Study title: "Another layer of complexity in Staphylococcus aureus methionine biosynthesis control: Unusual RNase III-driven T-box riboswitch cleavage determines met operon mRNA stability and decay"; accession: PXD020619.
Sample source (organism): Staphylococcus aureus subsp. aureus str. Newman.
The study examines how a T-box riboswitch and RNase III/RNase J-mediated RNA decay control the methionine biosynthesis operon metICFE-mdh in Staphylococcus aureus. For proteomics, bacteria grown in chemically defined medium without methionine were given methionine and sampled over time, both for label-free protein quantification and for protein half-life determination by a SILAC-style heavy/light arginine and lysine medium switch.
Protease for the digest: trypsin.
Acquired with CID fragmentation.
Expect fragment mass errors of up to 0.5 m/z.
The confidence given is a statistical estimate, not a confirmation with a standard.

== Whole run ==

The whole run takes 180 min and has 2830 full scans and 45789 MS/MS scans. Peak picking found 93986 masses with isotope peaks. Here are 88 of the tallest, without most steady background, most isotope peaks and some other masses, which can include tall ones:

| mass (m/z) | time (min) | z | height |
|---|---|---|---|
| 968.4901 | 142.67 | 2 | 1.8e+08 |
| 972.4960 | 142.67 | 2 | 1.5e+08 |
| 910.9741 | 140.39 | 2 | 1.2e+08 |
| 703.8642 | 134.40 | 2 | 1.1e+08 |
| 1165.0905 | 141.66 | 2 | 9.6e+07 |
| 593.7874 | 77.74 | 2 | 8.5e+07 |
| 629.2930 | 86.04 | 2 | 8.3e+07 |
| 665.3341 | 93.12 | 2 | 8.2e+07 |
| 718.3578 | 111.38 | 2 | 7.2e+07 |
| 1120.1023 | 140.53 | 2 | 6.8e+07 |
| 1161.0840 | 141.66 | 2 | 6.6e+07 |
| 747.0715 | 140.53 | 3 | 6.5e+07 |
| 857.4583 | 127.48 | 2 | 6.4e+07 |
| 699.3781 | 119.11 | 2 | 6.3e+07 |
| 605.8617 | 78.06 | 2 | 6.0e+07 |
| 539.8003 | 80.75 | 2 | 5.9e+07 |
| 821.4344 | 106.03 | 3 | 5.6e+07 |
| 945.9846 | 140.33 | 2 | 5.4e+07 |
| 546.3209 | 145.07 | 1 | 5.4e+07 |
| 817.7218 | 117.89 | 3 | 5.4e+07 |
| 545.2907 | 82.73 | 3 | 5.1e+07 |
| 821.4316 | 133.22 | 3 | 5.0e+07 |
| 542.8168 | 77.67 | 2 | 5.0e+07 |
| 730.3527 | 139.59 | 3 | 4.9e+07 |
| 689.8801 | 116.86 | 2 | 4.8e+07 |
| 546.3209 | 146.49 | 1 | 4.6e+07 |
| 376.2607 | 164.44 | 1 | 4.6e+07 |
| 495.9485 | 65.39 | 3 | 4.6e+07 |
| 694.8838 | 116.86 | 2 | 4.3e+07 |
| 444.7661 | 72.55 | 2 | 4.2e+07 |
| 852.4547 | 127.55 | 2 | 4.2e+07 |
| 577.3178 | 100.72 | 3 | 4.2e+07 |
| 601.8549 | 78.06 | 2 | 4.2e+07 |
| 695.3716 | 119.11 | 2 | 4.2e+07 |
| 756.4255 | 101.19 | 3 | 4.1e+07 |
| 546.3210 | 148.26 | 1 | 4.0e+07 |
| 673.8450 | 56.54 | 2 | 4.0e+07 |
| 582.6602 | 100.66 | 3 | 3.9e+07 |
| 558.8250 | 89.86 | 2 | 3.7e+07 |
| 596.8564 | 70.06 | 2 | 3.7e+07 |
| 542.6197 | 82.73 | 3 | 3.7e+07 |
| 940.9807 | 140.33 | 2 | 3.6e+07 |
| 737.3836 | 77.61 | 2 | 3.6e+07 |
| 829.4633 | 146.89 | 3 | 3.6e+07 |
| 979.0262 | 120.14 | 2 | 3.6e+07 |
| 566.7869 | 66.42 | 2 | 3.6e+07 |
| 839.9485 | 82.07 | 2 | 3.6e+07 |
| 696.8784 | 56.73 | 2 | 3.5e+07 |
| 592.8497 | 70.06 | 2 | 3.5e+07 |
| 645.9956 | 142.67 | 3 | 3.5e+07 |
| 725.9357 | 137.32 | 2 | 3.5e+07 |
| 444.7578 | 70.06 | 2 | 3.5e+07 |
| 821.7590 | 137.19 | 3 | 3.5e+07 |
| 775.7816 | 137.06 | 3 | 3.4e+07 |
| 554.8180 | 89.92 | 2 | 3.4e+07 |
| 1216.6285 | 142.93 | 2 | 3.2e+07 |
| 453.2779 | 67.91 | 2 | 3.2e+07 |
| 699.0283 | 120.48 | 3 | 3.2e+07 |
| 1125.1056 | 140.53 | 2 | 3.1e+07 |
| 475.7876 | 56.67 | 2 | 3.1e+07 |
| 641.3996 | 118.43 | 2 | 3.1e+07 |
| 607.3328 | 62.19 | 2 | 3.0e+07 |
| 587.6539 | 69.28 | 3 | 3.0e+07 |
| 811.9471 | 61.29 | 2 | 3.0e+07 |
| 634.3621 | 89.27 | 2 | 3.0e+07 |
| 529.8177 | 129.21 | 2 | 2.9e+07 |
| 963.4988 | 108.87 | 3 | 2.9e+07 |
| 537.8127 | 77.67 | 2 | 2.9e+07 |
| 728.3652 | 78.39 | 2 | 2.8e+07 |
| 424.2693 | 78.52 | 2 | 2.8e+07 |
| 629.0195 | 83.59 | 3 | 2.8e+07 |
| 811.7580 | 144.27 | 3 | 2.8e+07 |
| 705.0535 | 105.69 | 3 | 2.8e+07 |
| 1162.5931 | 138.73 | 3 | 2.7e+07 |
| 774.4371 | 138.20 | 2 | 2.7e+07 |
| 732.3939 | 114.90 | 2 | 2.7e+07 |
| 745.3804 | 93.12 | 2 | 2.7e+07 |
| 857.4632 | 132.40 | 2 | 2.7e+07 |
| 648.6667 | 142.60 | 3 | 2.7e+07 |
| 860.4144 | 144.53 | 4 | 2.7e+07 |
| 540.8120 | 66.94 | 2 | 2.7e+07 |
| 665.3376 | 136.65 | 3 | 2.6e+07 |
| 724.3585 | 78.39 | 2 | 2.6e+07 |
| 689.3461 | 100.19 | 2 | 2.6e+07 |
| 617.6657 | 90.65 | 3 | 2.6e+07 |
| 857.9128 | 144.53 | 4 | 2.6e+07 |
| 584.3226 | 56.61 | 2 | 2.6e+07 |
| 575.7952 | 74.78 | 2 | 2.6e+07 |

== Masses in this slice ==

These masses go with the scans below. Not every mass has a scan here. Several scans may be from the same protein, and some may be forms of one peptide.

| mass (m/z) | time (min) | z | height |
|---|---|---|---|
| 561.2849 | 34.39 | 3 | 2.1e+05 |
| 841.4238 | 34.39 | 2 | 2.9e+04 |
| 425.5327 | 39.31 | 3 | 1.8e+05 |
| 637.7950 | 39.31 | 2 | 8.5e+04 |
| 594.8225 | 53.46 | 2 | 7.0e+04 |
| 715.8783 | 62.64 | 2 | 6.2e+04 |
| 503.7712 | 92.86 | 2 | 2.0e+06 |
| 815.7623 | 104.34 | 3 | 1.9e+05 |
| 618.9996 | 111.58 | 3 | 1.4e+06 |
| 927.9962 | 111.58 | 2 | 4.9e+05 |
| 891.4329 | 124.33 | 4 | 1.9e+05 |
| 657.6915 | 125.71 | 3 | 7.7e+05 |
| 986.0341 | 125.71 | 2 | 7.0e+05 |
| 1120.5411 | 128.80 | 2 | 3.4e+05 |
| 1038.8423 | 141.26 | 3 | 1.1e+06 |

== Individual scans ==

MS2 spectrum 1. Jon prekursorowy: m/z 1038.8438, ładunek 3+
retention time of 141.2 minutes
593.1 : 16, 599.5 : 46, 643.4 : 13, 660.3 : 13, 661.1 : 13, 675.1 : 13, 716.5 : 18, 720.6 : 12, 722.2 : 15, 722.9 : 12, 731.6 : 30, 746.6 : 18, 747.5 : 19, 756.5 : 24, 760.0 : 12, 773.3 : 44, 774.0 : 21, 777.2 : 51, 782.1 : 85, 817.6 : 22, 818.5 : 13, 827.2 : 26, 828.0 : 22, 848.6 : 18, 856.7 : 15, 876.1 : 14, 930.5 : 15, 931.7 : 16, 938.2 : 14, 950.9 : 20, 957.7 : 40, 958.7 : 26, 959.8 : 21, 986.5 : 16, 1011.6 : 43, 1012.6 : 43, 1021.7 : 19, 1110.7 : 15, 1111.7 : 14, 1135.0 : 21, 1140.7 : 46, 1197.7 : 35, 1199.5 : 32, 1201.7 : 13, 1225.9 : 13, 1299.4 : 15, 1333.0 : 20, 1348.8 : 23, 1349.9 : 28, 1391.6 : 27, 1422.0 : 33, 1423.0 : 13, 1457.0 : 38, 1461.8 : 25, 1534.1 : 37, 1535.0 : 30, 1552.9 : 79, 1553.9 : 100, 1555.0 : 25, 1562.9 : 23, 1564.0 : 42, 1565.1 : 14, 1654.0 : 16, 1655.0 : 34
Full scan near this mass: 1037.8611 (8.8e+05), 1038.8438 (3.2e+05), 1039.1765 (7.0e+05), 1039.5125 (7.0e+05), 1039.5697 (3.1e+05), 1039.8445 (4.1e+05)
Matches:
#1 RSENGVISNPFFLTPEESVYEAEALMGK: 90%
From: Inosine-5'-monophosphate dehydrogenase (guaB, P65169)
Fragment assignments: 782.1 [b14++], 1552.9 [y14], 777.2 [y14++], 599.5 [y11++], 1011.6 [y9], 957.7 [y17++ or b9], 1197.7 [y11], 731.6 [b13++], 1461.8 [b13], 756.5 [b7], 1348.8 [b12], 1562.9 [b14], 848.6 [y8], 1110.7 [y10], 643.4 [b6], 1201.7 [b11], 675.1 [b12++]

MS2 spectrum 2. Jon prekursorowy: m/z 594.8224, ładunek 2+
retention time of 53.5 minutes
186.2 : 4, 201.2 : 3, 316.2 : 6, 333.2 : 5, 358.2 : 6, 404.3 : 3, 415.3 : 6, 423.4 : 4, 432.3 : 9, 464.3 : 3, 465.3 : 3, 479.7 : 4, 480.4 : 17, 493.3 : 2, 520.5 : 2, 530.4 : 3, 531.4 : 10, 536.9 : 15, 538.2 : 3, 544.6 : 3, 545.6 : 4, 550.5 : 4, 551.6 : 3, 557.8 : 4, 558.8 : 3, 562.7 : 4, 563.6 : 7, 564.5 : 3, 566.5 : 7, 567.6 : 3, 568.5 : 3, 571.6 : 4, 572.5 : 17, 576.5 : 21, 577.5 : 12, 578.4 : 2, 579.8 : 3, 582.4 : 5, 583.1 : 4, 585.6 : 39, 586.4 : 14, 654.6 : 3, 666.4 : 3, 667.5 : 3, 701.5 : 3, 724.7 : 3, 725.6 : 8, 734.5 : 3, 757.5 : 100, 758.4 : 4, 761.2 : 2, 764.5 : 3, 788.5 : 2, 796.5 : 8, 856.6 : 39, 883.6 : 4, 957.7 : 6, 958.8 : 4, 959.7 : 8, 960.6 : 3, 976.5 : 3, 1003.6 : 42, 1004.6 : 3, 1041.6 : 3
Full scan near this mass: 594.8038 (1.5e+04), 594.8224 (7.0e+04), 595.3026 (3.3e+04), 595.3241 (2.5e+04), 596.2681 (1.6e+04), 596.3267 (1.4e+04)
Matches:
#1 [+57.0215]-KFVPEGIEGR: 90%
From: Inosine-5'-monophosphate dehydrogenase (guaB, P65169)
Fragment assignments: 757.5 [y7], 1003.6 [y9], 856.6 [y8], 585.6 [precursor-H2O++], 531.4 [y5], 432.3 [b3], 316.2 [b2-NH3], 415.3 [b3-NH3], 957.7 [b8], 333.2 [b2], 758.4 [y7 M+1], 186.2 [b1], 958.8 [b8 M+1], 404.3 [a3], 1004.6 [y9 M+1]

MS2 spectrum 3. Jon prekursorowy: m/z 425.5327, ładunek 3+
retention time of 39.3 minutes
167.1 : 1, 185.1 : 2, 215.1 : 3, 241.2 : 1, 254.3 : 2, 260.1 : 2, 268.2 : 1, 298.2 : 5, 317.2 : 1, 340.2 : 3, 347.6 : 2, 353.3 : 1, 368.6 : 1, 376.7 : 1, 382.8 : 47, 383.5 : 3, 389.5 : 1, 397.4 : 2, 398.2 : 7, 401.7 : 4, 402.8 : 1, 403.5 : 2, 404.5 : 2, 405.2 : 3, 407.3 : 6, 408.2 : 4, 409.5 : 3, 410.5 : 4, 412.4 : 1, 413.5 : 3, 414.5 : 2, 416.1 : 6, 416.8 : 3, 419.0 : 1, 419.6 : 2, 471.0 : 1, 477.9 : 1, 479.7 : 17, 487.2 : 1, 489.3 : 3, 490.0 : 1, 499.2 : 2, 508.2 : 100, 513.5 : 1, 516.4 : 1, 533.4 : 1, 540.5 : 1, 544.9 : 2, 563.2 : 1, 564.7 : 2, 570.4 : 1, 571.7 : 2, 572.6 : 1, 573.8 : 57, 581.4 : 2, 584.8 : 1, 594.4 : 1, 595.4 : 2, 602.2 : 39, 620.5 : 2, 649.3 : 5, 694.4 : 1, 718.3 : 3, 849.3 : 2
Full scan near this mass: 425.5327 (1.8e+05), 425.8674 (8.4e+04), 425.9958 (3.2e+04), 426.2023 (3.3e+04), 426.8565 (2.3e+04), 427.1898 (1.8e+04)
Matches:
#1 AGMGYTGSHDLR[+10.0083]: 99%
From: Inosine-5'-monophosphate dehydrogenase (guaB, P65169)
Fragment assignments: 508.2 [y9++], 573.8 [y10++], 602.2 [y11++], 479.7 [y8++], 398.2 [y7++], 298.2 [y2], 413.5 [y3], 489.3 [b10++], 581.4 [b6]

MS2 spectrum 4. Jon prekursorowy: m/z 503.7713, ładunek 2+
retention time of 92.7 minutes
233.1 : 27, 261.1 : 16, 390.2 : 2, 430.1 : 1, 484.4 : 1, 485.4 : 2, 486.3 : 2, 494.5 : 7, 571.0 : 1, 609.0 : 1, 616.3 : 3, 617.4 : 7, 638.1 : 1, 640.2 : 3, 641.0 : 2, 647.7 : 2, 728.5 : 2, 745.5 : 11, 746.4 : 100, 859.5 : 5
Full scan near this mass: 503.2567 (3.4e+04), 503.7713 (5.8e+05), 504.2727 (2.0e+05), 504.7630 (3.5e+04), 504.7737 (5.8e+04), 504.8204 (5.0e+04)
Matches:
#1 FIEDFSIK[+8.0142]: 80%
From: Inosine-5'-monophosphate dehydrogenase (guaB, P65169), if the peptide is right
Fragment assignments: 746.4 [y6], 233.1 [a2], 261.1 [b2], 617.4 [y5], 859.5 [y7], 485.4 [y4-NH3], 390.2 [b3], 728.5 [y6-H2O], 484.4 [y4-H2O]

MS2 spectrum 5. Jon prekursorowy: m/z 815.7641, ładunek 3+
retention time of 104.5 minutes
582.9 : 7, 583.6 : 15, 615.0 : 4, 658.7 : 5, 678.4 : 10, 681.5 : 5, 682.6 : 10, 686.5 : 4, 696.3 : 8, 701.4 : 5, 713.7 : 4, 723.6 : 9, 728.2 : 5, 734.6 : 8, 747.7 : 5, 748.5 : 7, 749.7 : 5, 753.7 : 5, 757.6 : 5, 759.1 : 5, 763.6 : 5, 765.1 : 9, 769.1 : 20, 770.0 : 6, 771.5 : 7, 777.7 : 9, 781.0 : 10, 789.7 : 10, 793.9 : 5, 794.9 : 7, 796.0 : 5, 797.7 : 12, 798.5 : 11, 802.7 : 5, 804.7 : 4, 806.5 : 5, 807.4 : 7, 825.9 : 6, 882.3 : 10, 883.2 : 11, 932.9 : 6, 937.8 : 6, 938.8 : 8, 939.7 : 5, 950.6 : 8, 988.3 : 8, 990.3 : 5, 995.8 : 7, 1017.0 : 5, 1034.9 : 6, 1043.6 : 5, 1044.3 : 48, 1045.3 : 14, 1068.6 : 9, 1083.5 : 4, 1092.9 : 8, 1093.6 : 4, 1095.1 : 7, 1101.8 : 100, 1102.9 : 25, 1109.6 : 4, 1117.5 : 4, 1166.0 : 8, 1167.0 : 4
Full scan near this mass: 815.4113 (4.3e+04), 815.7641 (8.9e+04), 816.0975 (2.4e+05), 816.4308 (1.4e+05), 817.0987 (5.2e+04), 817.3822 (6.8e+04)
Matches:
#1 INSVTEGTDAQAEVHVNLLIEGK[+8.0142]: 98%
From: 2-isopropylmalate synthase (leuA, A6QIQ3)
Fragment assignments: 1044.3 [b20-H2O++], 678.4 [y19+++], 765.1 [y14++], 701.4 [b7]

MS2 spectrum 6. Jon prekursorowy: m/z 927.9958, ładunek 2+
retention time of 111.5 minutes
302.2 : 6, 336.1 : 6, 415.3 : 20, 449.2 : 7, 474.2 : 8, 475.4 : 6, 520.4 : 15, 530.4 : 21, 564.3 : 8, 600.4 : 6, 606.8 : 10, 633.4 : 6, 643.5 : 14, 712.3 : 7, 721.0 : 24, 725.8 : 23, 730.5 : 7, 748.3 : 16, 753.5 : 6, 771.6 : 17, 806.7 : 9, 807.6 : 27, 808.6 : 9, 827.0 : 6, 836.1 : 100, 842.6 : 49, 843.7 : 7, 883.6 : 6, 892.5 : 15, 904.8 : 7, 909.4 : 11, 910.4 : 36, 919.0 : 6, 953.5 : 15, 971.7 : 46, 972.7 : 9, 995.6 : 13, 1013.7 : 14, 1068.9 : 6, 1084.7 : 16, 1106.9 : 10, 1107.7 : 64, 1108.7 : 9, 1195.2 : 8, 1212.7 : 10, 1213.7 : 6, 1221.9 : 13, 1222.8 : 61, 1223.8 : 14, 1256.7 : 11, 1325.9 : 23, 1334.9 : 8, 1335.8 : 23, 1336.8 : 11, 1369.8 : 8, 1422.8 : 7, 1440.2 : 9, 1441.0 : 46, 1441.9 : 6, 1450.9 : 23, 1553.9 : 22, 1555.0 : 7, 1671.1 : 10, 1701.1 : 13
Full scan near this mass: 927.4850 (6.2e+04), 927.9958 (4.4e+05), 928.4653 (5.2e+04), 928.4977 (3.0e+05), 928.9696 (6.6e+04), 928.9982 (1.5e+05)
Matches:
#1 ALGYDIDK[+8.0142]EAQIDLFK[+8.0142]: 99%
From: 2-isopropylmalate synthase (leuA, A6QIQ3)
Fragment assignments: 836.1 [y14++], 1107.7 [y9], 1222.8 [y10], 842.6 [y7], 971.7 [y8], 1441.0 [b13], 807.6 [y13++], 721.0 [b13++], 1325.9 [b12], 1450.9 [y12], 1335.8 [y11], 1553.9 [b14], 530.4 [y4], 415.3 [y3], 771.6 [y6], 1084.7 [b10], 892.5 [y15++], 520.4 [b5], 643.5 [y5], 1223.8 [y10 M+1], 1013.7 [b9], 995.6 [b9-H2O], 1701.1 [b15], 1336.8 [y11 M+1], 1671.1 [y14], 1212.7 [b11], 1108.7 [y9 M+1], 972.7 [y8 M+1], 730.5 [b7-H2O], 1555.0 [b14 M+1], 1422.8 [b13-H2O], 843.7 [y7 M+1], 919.0 [precursor-H2O++], 633.4 [b6], 753.5 [y6-H2O], 302.2 [y2], 1441.9 [b13 M+1], 827.0 [y14-H2O++], 1213.7 [b11 M+1], 883.6 [y15-H2O++]

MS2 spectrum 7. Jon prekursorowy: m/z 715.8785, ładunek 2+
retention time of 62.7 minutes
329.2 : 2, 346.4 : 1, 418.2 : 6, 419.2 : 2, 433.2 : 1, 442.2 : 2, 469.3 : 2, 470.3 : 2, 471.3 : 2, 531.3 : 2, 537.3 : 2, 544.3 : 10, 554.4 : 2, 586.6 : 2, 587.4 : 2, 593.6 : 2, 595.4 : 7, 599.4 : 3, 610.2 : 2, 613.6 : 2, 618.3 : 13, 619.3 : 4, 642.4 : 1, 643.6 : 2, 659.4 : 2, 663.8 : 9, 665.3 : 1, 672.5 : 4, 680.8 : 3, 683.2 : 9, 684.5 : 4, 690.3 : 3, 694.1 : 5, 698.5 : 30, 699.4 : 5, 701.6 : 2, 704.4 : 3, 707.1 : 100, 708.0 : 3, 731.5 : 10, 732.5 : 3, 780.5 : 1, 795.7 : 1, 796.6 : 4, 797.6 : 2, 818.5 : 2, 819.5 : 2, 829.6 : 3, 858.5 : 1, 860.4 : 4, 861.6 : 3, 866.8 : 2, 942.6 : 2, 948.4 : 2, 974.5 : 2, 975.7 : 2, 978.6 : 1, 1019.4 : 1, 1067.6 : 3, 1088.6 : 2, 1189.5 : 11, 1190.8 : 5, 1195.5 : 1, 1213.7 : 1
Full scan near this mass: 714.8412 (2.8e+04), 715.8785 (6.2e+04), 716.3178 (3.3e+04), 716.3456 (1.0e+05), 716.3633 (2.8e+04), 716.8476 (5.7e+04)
Matches:
#1 QITNNEISLAEAK: 99%
From: Uncharacterized protein (NWMN_0549, A0A0H3K780)
Fragment assignments: 707.1 [precursor-H2O++], 618.3 [y6], 1189.5 [y11], 731.5 [y7], 683.2 [b6-NH3], 595.4 [y11++], 418.2 [y4], 860.4 [y8], 619.3 [y6 M+1], 1067.6 [b10-NH3], 732.5 [y7 M+1], 554.4 [b5-NH3], 531.3 [y5], 974.5 [y9], 419.2 [y4 M+1], 975.7 [y9 M+1]

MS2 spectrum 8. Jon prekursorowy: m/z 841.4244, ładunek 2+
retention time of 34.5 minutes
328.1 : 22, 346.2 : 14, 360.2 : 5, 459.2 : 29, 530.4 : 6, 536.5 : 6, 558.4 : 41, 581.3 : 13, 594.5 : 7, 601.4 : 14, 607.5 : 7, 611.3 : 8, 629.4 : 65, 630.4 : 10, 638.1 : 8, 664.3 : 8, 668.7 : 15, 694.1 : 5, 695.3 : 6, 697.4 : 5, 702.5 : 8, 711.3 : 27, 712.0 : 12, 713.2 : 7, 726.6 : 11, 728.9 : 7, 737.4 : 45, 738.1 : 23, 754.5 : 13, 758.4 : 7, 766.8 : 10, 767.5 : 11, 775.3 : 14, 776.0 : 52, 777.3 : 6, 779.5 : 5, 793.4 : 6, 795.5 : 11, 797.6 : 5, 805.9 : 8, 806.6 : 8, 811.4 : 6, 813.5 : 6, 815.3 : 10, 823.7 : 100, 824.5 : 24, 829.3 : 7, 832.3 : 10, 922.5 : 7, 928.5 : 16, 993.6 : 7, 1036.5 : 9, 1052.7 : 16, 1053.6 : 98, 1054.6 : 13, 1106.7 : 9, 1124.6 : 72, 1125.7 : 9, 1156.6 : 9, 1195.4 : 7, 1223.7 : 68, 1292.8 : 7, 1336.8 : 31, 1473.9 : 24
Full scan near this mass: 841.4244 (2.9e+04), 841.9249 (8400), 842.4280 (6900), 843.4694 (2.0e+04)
Matches:
#1 AHHIVAPSDNNK[+8.0142]EEL: 99%
From: Thymidine kinase (tdk, P65230)
Fragment assignments: 1053.6 [y9], 1124.6 [y10], 1223.7 [y11], 629.4 [b6], 776.0 [b14++], 737.4 [y13++], 558.4 [b5], 1336.8 [y12], 459.2 [b4], 1473.9 [y13], 328.1 [b3-H2O], 928.5 [b9], 346.2 [b3], 601.4 [a6], 754.5 [y6], 1054.6 [y9 M+1], 795.5 [b8-H2O], 726.6 [b7], 832.3 [precursor-H2O++], 630.4 [b6 M+1], 1106.7 [y10-H2O], 1125.7 [y10 M+1], 1156.6 [b11], 1036.5 [y9-NH3], 611.3 [b6-H2O], 1292.8 [b12], 813.5 [b8], 530.4 [a5]

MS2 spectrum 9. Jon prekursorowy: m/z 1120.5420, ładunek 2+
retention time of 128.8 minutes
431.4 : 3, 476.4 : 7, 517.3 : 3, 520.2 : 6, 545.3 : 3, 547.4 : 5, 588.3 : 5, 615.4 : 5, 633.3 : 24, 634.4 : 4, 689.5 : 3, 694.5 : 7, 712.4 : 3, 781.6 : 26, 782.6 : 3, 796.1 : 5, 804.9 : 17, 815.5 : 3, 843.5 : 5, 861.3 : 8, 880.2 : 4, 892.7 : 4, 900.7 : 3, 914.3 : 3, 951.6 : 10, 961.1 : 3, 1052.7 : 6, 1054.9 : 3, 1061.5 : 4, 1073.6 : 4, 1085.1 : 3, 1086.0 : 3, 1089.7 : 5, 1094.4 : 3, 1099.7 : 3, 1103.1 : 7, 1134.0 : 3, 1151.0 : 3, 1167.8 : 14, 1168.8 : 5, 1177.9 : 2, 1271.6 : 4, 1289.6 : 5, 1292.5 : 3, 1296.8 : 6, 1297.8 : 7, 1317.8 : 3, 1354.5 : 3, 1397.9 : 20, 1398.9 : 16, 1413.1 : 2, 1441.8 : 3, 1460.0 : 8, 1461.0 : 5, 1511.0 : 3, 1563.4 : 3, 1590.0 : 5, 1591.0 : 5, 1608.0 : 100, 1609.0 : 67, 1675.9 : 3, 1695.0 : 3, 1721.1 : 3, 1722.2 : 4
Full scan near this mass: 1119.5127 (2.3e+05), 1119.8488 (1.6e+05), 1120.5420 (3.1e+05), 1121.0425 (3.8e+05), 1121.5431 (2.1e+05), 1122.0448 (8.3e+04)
Matches:
#1 ADFDALPITEDTGLSFASQNK: 99%
From: Peptidase M20 dimerisation domain-containing protein (NWMN_0047, A0A0H3K5J0)
Fragment assignments: 1608.0 [y15], 1609.0 [y15 M+1], 781.6 [y7], 633.3 [b6], 1397.9 [y13], 804.9 [y15++], 1398.9 [y13 M+1], 1167.8 [y11], 951.6 [y9], 1460.0 [b14], 861.3 [y16++], 694.5 [y6], 476.4 [y4], 1296.8 [y12], 1052.7 [y10], 520.2 [b5], 547.4 [y5], 1168.8 [y11 M+1], 615.4 [b6-H2O], 1590.0 [y15-H2O], 1461.0 [b14 M+1], 843.5 [b8], 1073.6 [b10], 634.4 [b6 M+1], 782.6 [y7 M+1], 815.5 [a8], 1511.0 [y14], 1441.8 [b14-H2O], 1675.9 [b16-H2O], 431.4 [b4-H2O], 1721.1 [y16]

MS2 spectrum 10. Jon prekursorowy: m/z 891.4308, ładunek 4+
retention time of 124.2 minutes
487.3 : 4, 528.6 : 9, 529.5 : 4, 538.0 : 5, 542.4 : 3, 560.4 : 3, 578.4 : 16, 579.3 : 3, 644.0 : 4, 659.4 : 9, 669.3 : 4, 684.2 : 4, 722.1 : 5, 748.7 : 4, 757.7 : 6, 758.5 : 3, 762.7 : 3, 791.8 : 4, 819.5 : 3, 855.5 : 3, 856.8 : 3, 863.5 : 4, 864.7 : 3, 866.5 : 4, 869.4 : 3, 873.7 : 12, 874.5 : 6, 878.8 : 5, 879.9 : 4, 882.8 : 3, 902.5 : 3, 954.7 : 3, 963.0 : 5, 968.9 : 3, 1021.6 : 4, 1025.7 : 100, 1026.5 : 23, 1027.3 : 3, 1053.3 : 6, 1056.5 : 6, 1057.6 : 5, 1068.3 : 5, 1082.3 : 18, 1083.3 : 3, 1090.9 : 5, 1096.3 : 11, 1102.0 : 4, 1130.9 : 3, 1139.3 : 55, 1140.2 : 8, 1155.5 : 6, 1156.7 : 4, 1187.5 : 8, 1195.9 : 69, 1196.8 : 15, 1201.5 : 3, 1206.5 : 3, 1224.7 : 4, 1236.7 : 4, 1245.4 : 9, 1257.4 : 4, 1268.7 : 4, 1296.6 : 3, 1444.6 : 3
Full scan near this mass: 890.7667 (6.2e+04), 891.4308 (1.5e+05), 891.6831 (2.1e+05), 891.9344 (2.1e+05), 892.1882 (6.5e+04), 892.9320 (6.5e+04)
Matches:
#1 C[+57.0215]VQTAVDAGATVINIPDTVGYSYHDEYAHIFK[+8.0142]: 90%
From: 2-isopropylmalate synthase (leuA, A6QIQ3)
Fragment assignments: 1025.7 [y17++ or y28+++], 1195.9 [y20++], 1139.3 [y19++], 1082.3 [y18++], 1096.3 [y30-H2O+++ or y30-NH3+++], 1245.4 [y21++], 659.4 [b6], 1056.5 [b11-H2O], 1057.6 [b11-H2O M+1], 1268.7 [b13-H2O], 560.4 [b5], 902.5 [b9]

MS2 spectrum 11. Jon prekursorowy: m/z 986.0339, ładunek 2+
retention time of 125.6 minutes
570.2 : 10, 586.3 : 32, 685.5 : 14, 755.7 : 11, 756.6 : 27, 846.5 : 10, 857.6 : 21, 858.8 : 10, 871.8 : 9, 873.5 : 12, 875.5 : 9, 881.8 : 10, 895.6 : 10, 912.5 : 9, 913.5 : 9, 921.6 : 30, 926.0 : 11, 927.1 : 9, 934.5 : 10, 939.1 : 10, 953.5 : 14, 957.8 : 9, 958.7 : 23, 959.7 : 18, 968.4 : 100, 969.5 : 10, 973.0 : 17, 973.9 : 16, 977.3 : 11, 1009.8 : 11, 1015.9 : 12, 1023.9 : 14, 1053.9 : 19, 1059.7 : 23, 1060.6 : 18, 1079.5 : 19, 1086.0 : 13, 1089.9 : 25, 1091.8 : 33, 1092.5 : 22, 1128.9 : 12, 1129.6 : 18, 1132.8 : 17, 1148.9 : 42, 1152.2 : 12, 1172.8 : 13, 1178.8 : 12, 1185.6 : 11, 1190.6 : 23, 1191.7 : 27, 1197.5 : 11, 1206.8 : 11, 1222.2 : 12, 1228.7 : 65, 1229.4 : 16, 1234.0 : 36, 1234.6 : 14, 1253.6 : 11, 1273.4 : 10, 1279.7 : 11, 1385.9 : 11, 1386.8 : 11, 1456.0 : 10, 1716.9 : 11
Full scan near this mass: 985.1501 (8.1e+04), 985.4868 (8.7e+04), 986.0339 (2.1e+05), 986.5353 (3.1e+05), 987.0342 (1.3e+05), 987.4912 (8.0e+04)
Matches:
#1 SVQAIAQTLTTTAVC[+57.0215]GLAR[+10.0083]: 99%
From: 2-isopropylmalate synthase (leuA, A6QIQ3)
Fragment assignments: 586.3 [y5], 756.6 [y7], 958.7 [y9], 1059.7 [y10], 857.6 [y8], 959.7 [y9 M+1], 1060.6 [y10 M+1], 685.5 [y6], 1172.8 [y11], 1386.8 [b14 M+1], 1385.9 [b14], 977.3 [precursor-H2O++], 858.8 [y8 M+1], 895.6 [b9-NH3], 912.5 [b9]

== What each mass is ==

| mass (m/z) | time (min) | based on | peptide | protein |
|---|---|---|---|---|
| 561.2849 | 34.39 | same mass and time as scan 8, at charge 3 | AHHIVAPSDNNK[+8.0142]EEL | tdk |
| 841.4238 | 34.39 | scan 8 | AHHIVAPSDNNK[+8.0142]EEL | tdk |
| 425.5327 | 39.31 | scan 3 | AGMGYTGSHDLR[+10.0083] | guaB |
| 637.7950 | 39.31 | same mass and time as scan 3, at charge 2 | AGMGYTGSHDLR[+10.0083] | guaB |
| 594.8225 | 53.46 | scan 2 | [+57.0215]-KFVPEGIEGR | guaB |
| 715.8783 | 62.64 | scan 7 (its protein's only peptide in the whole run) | QITNNEISLAEAK | Uncharacterized protein (A0A0H3K780) (rests on one peptide) |
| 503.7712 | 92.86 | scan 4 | FIEDFSIK[+8.0142] (uncertain) | guaB, if the peptide is right |
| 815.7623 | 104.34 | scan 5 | INSVTEGTDAQAEVHVNLLIEGK[+8.0142] | leuA |
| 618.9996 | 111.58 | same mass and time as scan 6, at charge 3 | ALGYDIDK[+8.0142]EAQIDLFK[+8.0142] | leuA |
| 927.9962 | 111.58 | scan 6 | ALGYDIDK[+8.0142]EAQIDLFK[+8.0142] | leuA |
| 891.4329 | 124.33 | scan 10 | C[+57.0215]VQTAVDAGATVINIPDTVGYSYHDEYAHIFK[+8.0142] | leuA |
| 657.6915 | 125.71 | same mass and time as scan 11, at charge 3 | SVQAIAQTLTTTAVC[+57.0215]GLAR[+10.0083] | leuA |
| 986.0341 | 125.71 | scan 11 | SVQAIAQTLTTTAVC[+57.0215]GLAR[+10.0083] | leuA |
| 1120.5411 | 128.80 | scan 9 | ADFDALPITEDTGLSFASQNK | Peptidase M20 dimerisation domain-containing protein (A0A0H3K5J0) |
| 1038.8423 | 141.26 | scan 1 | RSENGVISNPFFLTPEESVYEAEALMGK | guaB |

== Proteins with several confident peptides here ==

- Scans 1, 2 and 3: 3 peptides of Inosine-5'-monophosphate dehydrogenase (guaB, P65169). These scans cover residues 90-117, 413-422 and 442-453 of its 488 residues. Scan 4 may belong here too.
- Scans 5, 6, 10 and 11: 4 peptides of 2-isopropylmalate synthase (leuA, A6QIQ3). These scans cover residues 57-75, 154-185, 343-358 and 451-473 of its 509 residues.